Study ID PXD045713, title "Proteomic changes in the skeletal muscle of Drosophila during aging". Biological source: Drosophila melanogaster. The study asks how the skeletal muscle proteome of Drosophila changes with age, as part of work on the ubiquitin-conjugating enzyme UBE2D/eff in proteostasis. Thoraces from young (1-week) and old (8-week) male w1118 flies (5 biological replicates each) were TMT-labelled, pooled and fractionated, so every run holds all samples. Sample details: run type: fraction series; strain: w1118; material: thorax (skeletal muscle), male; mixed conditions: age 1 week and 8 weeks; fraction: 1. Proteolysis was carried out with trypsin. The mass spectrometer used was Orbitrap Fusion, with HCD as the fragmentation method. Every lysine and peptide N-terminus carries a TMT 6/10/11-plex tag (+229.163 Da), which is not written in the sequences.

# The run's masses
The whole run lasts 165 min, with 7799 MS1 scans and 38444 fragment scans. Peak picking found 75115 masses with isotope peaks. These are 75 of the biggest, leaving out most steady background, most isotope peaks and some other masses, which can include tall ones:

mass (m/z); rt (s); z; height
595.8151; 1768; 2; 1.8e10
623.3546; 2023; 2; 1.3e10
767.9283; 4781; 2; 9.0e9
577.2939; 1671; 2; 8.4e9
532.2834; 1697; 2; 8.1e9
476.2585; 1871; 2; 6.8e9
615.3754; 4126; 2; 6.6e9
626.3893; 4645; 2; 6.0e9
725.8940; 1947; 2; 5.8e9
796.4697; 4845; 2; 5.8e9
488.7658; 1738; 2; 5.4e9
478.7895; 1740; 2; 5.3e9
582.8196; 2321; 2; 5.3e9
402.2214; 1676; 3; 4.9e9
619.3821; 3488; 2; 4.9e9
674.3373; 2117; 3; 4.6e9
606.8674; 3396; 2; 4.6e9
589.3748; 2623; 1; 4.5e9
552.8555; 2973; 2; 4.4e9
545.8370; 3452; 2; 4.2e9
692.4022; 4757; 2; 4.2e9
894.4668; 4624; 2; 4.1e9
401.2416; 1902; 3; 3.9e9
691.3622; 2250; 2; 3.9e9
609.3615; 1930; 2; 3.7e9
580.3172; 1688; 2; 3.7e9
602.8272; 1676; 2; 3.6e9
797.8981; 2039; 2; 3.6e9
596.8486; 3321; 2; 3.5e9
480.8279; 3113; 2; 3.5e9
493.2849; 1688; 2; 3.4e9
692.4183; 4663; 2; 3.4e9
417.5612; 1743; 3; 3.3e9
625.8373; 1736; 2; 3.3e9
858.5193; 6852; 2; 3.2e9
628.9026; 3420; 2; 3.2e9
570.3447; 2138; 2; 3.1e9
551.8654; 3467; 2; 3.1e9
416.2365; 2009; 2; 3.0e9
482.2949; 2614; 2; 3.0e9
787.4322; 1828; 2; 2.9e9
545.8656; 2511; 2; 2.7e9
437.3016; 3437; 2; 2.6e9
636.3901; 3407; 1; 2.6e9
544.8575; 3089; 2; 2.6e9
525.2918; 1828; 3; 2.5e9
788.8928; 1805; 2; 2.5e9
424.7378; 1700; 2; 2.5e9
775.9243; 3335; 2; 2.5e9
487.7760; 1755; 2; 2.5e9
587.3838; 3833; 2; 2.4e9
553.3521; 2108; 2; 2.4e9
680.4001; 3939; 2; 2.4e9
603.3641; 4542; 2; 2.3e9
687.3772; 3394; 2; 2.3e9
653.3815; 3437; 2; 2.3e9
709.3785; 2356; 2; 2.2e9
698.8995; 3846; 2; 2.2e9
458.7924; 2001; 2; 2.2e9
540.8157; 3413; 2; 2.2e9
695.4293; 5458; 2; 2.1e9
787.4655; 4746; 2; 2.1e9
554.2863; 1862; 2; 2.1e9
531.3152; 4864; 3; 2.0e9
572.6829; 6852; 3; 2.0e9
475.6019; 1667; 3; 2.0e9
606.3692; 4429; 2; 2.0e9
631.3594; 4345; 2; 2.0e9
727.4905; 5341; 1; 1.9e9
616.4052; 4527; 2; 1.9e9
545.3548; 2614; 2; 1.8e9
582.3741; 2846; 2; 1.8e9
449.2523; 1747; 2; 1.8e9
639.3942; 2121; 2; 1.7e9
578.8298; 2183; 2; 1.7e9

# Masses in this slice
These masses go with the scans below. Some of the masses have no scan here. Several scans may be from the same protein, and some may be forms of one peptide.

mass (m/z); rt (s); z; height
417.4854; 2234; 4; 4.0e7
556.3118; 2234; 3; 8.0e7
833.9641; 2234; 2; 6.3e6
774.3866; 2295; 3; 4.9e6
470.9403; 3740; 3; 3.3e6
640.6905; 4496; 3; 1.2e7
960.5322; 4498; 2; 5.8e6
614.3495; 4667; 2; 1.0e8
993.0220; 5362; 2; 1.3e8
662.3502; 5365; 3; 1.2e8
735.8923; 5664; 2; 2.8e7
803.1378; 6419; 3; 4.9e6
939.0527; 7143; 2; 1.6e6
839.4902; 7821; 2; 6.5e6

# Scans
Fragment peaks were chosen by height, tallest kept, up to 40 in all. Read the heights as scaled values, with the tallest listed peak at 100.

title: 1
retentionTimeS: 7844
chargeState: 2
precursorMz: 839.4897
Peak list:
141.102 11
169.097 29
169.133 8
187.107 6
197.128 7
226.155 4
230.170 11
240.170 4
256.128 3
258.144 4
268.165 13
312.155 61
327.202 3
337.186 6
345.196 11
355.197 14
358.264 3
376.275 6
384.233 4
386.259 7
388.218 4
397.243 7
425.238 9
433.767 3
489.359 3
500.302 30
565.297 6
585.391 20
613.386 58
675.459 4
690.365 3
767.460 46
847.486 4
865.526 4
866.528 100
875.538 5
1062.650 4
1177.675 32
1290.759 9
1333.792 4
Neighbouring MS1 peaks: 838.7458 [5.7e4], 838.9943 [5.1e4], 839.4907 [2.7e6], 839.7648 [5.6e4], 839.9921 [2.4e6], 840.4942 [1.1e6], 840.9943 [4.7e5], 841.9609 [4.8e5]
Possible sequences:
  DPFTIAESVLK | 0.90
From: Guanine nucleotide-binding protein-like 3 homolog (Ns1, Q8MT06)
Annotated peaks:
230.170 tag ion
345.196 b1
358.264 y1-H2O
376.275 y1
489.359 y2
675.459 y4
690.365 b4
875.538 y6
1333.792 y10

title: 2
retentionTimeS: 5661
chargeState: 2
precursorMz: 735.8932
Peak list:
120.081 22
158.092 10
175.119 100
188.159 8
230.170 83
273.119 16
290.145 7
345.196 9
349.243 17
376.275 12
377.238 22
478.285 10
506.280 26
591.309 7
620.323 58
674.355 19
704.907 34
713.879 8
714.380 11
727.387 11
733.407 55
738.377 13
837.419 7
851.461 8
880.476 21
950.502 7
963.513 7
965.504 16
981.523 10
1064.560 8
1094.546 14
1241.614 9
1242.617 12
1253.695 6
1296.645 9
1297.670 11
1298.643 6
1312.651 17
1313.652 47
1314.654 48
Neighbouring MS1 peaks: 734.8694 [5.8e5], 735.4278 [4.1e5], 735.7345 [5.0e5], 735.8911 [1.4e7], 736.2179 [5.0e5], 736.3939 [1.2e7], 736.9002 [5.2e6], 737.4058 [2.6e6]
Possible sequences:
  FENIFTTVDR | 0.99
From: Adenosine deaminase (Adgf-D, Q9VFS1)
Annotated peaks:
120.081 imm. F
158.092 y1-NH3
175.119 y1
230.170 tag ion
273.119 y2-NH3
290.145 y2
349.243 a1
377.238 b1
478.285 a2
506.280 b2
591.309 y5
620.323 b3
733.407 b4
738.377 y6
851.461 y7
880.476 b5
963.513 b6-H2O
965.504 y8
981.523 b6
1064.560 b7-H2O
1094.546 y9

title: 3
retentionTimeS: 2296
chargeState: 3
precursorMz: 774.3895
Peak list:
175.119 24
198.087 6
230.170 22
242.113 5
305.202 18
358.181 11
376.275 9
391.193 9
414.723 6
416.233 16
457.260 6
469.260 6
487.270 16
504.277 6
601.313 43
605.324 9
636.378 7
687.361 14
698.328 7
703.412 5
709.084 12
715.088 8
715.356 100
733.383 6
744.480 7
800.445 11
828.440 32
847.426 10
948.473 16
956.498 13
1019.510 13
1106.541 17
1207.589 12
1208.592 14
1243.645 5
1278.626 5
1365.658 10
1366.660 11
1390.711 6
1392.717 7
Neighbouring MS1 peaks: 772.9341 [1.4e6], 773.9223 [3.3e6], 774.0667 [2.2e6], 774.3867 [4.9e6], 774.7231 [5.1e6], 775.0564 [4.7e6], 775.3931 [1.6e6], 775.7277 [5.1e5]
Possible sequences:
  GEANNLQSATSATNQTLTDR | 0.99
From: Laminin subunit beta-1 (LanB1, P11046)
Annotated peaks:
175.119 y1
230.170 tag ion
391.193 y3
416.233 b2
469.260 b3-H2O
487.270 b3
504.277 y4
601.313 b4
605.324 y5
687.361 a5
698.328 b5-NH3
715.356 b5
733.383 y6
800.445 a6
828.440 b6
847.426 y7
948.473 y8
956.498 b7
1019.510 y9
1106.541 y10
1207.589 y11
1208.592 y11+i
1278.626 y12
1365.658 y13
1366.660 y13+i

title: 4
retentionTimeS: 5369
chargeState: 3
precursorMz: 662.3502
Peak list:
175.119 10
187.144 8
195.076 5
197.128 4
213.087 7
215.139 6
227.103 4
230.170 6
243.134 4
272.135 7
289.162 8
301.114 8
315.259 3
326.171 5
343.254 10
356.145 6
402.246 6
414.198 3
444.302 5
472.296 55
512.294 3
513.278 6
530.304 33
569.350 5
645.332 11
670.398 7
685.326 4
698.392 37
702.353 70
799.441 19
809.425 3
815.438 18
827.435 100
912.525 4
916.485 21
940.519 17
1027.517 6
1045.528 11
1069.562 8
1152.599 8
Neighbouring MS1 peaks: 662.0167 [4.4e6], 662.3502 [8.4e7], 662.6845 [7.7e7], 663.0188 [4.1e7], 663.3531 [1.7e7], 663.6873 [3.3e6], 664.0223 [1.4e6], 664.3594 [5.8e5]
Possible sequences:
  LEPEEIETLGDQINR | 0.99
From: Laminin subunit beta-1 (LanB1, P11046)
Annotated peaks:
175.119 y1
187.144 internal TL-CO
197.128 internal TL-H2O
215.139 internal TL
227.103 internal EP
230.170 tag ion
243.134 internal EI
272.135 y2-NH3
289.162 y2
301.114 internal GDQ
315.259 a1
343.254 b1
356.145 internal EPE
402.246 y3
414.198 internal LGDQ
444.302 a2
472.296 b2
512.294 y4-H2O
513.278 y4-NH3
530.304 y4
569.350 b3
645.332 y5
670.398 a4
685.326 y6-NH3
698.392 b4
702.353 y6
799.441 a5
809.425 b5-H2O
815.438 y7
827.435 b5
912.525 a6
916.485 y8
940.519 b6
1027.517 y9-H2O
1045.528 y9
1069.562 b7
1152.599 b8-H2O

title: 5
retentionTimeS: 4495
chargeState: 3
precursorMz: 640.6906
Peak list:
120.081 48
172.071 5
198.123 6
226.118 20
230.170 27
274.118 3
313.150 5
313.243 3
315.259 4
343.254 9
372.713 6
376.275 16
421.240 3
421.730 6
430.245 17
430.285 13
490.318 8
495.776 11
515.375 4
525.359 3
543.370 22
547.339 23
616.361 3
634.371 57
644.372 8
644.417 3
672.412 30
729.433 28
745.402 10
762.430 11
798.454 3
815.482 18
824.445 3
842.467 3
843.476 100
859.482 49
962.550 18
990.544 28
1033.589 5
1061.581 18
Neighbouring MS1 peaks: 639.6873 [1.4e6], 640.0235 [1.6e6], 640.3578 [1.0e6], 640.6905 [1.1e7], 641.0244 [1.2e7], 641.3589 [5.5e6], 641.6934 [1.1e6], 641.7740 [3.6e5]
Possible sequences:
  LSLEGNFAPQSGNK | 0.99
From: Voltage-dependent anion-selective channel (porin, Q94920)
Annotated peaks:
120.081 imm. F
172.071 internal GN
198.123 internal PQ-CO
226.118 internal PQ
230.170 tag ion
313.150 internal PQS
315.259 a1
343.254 b1
372.713 y5-H2O(2+)
376.275 y1
421.240 y6-H2O(2+)
421.730 y6-NH3(2+)
430.245 y6(2+)
430.285 b2
490.318 y2
515.375 a3
525.359 b3-H2O
543.370 b3
547.339 y3
616.361 y4-H2O
634.371 y4
644.417 a4
672.412 b4
729.433 b5
745.402 y5-NH3
762.430 y5
815.482 a6
843.476 b6
859.482 y6
962.550 a7
990.544 b7
1033.589 a8
1061.581 b8

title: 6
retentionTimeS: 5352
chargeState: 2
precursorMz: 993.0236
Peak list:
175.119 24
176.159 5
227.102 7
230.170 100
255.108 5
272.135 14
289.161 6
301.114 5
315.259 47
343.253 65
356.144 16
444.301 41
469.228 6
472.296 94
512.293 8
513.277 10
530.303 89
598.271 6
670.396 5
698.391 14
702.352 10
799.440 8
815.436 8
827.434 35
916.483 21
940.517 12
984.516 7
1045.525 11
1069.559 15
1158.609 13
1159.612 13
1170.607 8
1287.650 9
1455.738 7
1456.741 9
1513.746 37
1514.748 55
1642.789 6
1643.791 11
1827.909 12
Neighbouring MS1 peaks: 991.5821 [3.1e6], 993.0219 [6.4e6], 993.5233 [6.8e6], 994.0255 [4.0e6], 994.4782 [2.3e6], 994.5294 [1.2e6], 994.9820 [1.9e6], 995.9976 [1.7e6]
The same neutral mass as scan 4, at another charge and at about the same time. Recurring here: that scan's b7, y1, y2, y4, y6, y7, y8 and y9.
Possible sequences:
  LEPEEIETLGDQINR | 0.99
From: Laminin subunit beta-1 (LanB1, P11046)
Annotated peaks:
175.119 y1
227.102 internal EP
230.170 tag ion
272.135 y2-NH3
289.161 y2
301.114 internal GDQ
315.259 a1
343.253 b1
356.144 internal EPE
444.301 a2
469.228 internal PEEI
472.296 b2
512.293 y4-H2O
513.277 y4-NH3
530.303 y4
598.271 internal PEEIE
670.396 a4
698.391 b4
702.352 y6
799.440 a5
815.436 y7
827.434 b5
916.483 y8
940.517 b6
984.516 precursor-NH3(2+)
1045.525 y9
1069.559 b7
1158.609 y10
1159.612 y10+i
1170.607 b8
1287.650 y11
1455.738 b11
1456.741 b11+i
1513.746 y13
1514.748 y13+i
1642.789 y14
1643.791 y14+i

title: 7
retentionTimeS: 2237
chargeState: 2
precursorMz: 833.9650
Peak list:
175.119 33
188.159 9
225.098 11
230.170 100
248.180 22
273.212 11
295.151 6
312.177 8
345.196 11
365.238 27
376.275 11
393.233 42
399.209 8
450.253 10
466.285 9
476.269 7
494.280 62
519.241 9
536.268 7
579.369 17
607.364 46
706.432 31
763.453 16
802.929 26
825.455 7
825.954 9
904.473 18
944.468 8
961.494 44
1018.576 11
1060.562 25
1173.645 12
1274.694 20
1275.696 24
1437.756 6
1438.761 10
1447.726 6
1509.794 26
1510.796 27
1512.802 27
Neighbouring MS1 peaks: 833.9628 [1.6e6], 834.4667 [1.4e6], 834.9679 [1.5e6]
Possible sequences:
  YTIVGPGTIHSHR | 0.99
From: TEP1-F (Tep4, M9PDR0)
Annotated peaks:
175.119 y1
225.098 internal HS
230.170 tag ion
295.151 y2-NH3
312.177 y2
365.238 a1
393.233 b1
399.209 y3
466.285 a2
476.269 b2-H2O
494.280 b2
519.241 y4-NH3
536.268 y4
579.369 a3
607.364 b3
706.432 b4
763.453 b5
825.455 precursor-NH3(2+)
825.954 precursor-NH3(2+)+i
904.473 y8
944.468 y9-NH3
961.494 y9
1018.576 b8
1060.562 y10
1173.645 y11
1274.694 y12
1275.696 y12+i

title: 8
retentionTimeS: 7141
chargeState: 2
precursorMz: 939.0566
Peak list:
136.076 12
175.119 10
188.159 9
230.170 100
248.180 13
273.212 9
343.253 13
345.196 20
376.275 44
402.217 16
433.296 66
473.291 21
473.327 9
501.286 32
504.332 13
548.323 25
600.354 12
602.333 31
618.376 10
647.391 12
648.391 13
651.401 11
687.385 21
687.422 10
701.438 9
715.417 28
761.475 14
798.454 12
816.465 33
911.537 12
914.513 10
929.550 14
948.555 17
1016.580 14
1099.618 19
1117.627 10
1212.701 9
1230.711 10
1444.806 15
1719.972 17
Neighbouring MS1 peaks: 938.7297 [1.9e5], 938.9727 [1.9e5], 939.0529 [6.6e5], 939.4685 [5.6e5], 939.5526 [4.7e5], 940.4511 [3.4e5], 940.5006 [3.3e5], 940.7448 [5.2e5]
Possible sequences:
  DGVTLTLSTLVDGK | 0.99
From: Voltage-dependent anion-selective channel (porin, Q94920)
Annotated peaks:
230.170 tag ion
345.196 b1
376.275 y1
402.217 b2
433.296 y2
473.291 a3
501.286 b3
548.323 y3
602.333 b4
647.391 y4
687.422 a5
715.417 b5
798.454 b6-H2O
816.465 b6
911.537 b7-H2O
929.550 b7
948.555 y7
1016.580 b8
1099.618 b9-H2O
1117.627 b9
1212.701 b10-H2O
1230.711 b10
1444.806 b12

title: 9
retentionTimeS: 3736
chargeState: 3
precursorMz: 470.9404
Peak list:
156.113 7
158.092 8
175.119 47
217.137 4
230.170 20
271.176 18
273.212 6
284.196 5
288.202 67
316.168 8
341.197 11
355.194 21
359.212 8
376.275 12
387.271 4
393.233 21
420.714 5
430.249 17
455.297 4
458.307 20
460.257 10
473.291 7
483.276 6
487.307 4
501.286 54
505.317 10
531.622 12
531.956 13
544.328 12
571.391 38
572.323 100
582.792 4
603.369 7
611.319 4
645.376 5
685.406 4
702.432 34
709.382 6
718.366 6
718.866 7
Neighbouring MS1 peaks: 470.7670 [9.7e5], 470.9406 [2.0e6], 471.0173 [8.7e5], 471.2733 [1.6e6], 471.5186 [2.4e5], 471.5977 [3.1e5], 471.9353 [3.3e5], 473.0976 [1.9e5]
Possible sequences:
  EAAAHMLAVIR | 0.99
From: Phosphatidylinositol 4-kinase alpha (Pi4KIIIalpha, Q9U1K8)
Annotated peaks:
158.092 y1-NH3
175.119 y1
230.170 tag ion
271.176 y2-NH3
284.196 internal LAV
288.202 y2
316.168 internal MLA
355.194 b5(2+)
359.212 b1
387.271 y3
420.714 b6(2+)
430.249 b2
458.307 y4
473.291 a3
483.276 b3-H2O
501.286 b3
544.328 a4
571.391 y5
572.323 b4
685.406 y6-NH3
702.432 y6
709.382 b5

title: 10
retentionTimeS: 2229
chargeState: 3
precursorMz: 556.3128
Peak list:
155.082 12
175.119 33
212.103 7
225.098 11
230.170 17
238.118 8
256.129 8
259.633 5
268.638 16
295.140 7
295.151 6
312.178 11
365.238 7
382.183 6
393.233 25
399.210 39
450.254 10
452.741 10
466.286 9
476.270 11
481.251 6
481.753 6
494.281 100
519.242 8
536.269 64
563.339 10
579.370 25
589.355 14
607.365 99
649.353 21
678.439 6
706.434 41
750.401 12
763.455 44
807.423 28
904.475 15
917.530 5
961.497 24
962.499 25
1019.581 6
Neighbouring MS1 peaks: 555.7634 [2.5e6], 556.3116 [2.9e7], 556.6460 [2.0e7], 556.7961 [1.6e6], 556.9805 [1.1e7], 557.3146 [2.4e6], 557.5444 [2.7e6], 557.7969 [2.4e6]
Same neutral mass as scan 7, in a different charge state and at about the same time. The peaks in common include that scan's b4, b5, y1, y2, y3, y4, y8 and y9.
Possible sequences:
  YTIVGPGTIHSHR | 0.99
From: TEP1-F (Tep4, M9PDR0)
Annotated peaks:
155.082 internal GP
175.119 y1
212.103 internal GPG
225.098 internal HS
230.170 tag ion
238.118 internal PGT-H2O
256.129 internal PGT
259.633 y4-H2O(2+)
268.638 y4(2+)
295.151 y2-NH3
312.178 y2
365.238 a1
382.183 y3-NH3
393.233 b1
399.210 y3
452.741 y8(2+)
466.286 a2
476.270 b2-H2O
481.251 y9(2+)
481.753 y9(2+)+i
494.281 b2
519.242 y4-NH3
536.269 y4
579.370 a3
589.355 b3-H2O
607.365 b3
649.353 y5
678.439 a4
706.434 b4
750.401 y6
763.455 b5
807.423 y7
904.475 y8
917.530 b7
961.497 y9
962.499 y9+i

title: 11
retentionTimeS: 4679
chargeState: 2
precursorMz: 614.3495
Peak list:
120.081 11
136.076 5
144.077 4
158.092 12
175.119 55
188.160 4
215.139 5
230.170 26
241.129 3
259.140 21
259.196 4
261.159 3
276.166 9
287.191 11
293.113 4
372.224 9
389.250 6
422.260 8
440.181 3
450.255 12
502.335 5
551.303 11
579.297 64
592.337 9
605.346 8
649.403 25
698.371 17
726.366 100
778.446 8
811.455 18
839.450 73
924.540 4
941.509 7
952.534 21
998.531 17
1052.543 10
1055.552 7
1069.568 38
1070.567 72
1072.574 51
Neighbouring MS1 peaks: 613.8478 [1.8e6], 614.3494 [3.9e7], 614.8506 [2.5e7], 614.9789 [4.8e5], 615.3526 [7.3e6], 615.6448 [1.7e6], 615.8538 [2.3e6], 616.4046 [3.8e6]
Possible sequences:
  GYEFLLTR | 0.99
From: TEP1-F (Tep4, M9PDR0)
Annotated peaks:
120.081 imm. F
136.076 imm. Y
158.092 y1-NH3
175.119 y1
215.139 internal LT
230.170 tag ion
259.140 y2-NH3
259.196 a1
261.159 internal FL
276.166 y2
287.191 b1
293.113 internal YE
372.224 y3-NH3
389.250 y3
422.260 a2
440.181 internal YEF
450.255 b2
502.335 y4
551.303 a3
579.297 b3
605.346 precursor-H2O(2+)
649.403 y5
698.371 a4
726.366 b4
778.446 y6
811.455 a5
839.450 b5
924.540 a6
941.509 y7
952.534 b6

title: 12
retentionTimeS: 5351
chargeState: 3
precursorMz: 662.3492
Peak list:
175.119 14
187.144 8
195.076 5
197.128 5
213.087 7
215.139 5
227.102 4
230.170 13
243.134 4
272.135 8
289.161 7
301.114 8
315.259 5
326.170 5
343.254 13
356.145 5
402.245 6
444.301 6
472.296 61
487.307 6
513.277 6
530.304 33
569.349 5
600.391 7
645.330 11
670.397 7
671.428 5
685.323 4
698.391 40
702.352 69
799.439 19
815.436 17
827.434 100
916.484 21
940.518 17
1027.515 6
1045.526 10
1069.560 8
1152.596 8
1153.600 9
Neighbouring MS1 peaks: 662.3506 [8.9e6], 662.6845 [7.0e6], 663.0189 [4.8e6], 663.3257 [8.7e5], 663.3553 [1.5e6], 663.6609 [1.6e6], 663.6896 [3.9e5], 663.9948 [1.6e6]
Same precursor as scan 4 and at about the same time. Recurring here: scan 4's y2, y3, y4, y5, y6, y7, y8 and y9.
Possible sequences:
  LEPEEIETLGDQINR | 0.99
From: Laminin subunit beta-1 (LanB1, P11046)
Annotated peaks:
175.119 y1
187.144 internal TL-CO
197.128 internal TL-H2O
215.139 internal TL
227.102 internal EP
230.170 tag ion
243.134 internal EI
272.135 y2-NH3
289.161 y2
301.114 internal GDQ
315.259 a1
343.254 b1
356.145 internal EPE
402.245 y3
444.301 a2
472.296 b2
513.277 y4-NH3
530.304 y4
569.349 b3
645.330 y5
670.397 a4
685.323 y6-NH3
698.391 b4
702.352 y6
799.439 a5
815.436 y7
827.434 b5
916.484 y8
940.518 b6
1027.515 y9-H2O
1045.526 y9
1069.560 b7
1152.596 b8-H2O
1153.600 b8-H2O+i

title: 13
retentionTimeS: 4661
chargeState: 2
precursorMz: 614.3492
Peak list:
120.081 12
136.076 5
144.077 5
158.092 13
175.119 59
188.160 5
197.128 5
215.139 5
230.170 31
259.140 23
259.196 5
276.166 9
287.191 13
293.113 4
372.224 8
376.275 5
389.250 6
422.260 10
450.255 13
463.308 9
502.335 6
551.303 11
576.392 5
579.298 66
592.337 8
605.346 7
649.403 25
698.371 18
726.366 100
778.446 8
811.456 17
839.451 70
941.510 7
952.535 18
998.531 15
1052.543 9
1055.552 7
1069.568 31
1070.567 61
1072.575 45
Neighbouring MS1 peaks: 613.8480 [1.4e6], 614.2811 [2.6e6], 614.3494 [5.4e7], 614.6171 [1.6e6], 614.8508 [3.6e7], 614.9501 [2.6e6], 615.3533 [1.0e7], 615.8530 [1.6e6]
The same precursor as scan 11 and at about the same time. Shared peaks include that scan's b6, y1, y2, y3, y4, y5, y6 and y7.
Possible sequences:
  GYEFLLTR | 0.99
From: TEP1-F (Tep4, M9PDR0)
Annotated peaks:
120.081 imm. F
136.076 imm. Y
158.092 y1-NH3
175.119 y1
197.128 internal LT-H2O
215.139 internal LT
230.170 tag ion
259.140 y2-NH3
259.196 a1
276.166 y2
287.191 b1
293.113 internal YE
372.224 y3-NH3
389.250 y3
422.260 a2
450.255 b2
502.335 y4
551.303 a3
579.298 b3
605.346 precursor-H2O(2+)
649.403 y5
698.371 a4
726.366 b4
778.446 y6
811.456 a5
839.451 b5
941.510 y7
952.535 b6

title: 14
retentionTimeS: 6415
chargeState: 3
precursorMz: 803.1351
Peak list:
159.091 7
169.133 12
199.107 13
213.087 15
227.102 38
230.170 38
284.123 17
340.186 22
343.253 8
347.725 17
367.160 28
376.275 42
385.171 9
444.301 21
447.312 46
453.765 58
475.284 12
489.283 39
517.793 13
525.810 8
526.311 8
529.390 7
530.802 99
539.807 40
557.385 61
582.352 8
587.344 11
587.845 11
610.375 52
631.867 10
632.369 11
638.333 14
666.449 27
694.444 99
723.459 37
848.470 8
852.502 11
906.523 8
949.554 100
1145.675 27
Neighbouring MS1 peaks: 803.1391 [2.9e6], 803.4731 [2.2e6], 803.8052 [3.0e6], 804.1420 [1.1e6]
Possible sequences:
  LTLHPDATIAPVPELYAK | 0.99
From: COMM domain-containing protein 3 (Dmel\CG12106, Q9I7W2)
Annotated peaks:
199.107 internal PE-CO
213.087 internal PD
227.102 internal PE
230.170 tag ion
284.123 internal PDA
340.186 internal PEL
343.253 b1
347.725 b4(2+)
376.275 y1
385.171 internal PDAT
444.301 b2
447.312 y2
453.765 b6(2+)
475.284 y6(2+)
489.283 b7(2+)
529.390 a3
530.802 b8-H2O(2+)
539.807 b8(2+)
557.385 b3
587.344 b9-H2O(2+)
587.845 b9-H2O(2+)+i
610.375 y3
631.867 b10(2+)
632.369 b10(2+)+i
666.449 a4
694.444 b4
723.459 y4
848.470 y14-H2O(2+)
852.502 y5
906.523 b6
949.554 y6
1145.675 y8

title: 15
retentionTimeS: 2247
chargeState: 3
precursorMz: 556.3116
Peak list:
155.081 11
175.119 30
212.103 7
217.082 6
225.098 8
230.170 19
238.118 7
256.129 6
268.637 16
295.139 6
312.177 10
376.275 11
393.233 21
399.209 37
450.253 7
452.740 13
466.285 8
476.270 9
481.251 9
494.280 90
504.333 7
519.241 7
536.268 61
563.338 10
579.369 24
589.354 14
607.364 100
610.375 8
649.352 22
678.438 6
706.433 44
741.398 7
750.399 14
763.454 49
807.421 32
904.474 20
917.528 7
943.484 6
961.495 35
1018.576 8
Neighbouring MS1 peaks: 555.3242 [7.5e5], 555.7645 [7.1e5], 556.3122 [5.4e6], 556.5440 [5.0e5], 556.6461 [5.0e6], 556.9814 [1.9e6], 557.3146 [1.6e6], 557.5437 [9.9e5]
The same neutral mass as scan 7, at another charge and at about the same time. Shared peaks include scan 7's b5, b8, y1, y2, y3, y4, y8 and y9.
Possible sequences:
  YTIVGPGTIHSHR | 0.99
From: TEP1-F (Tep4, M9PDR0)
Annotated peaks:
155.081 internal GP
175.119 y1
212.103 internal GPG
225.098 internal HS
230.170 tag ion
238.118 internal PGT-H2O
256.129 internal PGT
268.637 y4(2+)
312.177 y2
393.233 b1
399.209 y3
452.740 y8(2+)
466.285 a2
476.270 b2-H2O
481.251 y9(2+)
494.280 b2
519.241 y4-NH3
536.268 y4
579.369 a3
589.354 b3-H2O
607.364 b3
649.352 y5
678.438 a4
706.433 b4
750.399 y6
763.454 b5
807.421 y7
904.474 y8
917.528 b7
943.484 y9-H2O
961.495 y9
1018.576 b8

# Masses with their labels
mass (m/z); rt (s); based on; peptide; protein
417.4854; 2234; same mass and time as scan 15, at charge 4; YTIVGPGTIHSHR; Tep4
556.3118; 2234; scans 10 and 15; YTIVGPGTIHSHR; Tep4
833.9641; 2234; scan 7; YTIVGPGTIHSHR; Tep4
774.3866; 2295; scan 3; GEANNLQSATSATNQTLTDR; LanB1
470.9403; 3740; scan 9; EAAAHMLAVIR; Pi4KIIIalpha
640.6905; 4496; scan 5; LSLEGNFAPQSGNK; porin
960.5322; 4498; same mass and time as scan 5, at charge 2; LSLEGNFAPQSGNK; porin
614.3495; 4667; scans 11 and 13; GYEFLLTR; Tep4
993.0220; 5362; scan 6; LEPEEIETLGDQINR; LanB1
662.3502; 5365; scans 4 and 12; LEPEEIETLGDQINR; LanB1
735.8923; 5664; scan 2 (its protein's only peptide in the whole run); FENIFTTVDR; Adgf-D (rests on one peptide)
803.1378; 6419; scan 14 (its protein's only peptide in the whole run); LTLHPDATIAPVPELYAK; COMM domain-containing protein 3 (Q9I7W2) (rests on one peptide)
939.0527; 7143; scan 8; DGVTLTLSTLVDGK; porin
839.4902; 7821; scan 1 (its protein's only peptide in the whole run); DPFTIAESVLK; Ns1 (rests on one peptide)

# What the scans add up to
- Scans 3, 4, 6 and 12: 2 peptides of Laminin subunit beta-1 (LanB1, P11046). These scans cover residues 1537-1551 and 1690-1709 of its 1788 residues.
- Scans 5 and 8: 2 peptides of Voltage-dependent anion-selective channel (porin, Q94920). These scans cover residues 96-109 and 252-265 of its 282 residues.
- Scans 7, 10, 11, 13 and 15: 2 peptides of TEP1-F (Tep4, M9PDR0). These scans cover residues 30-42 and 1095-1102 of its 1498 residues.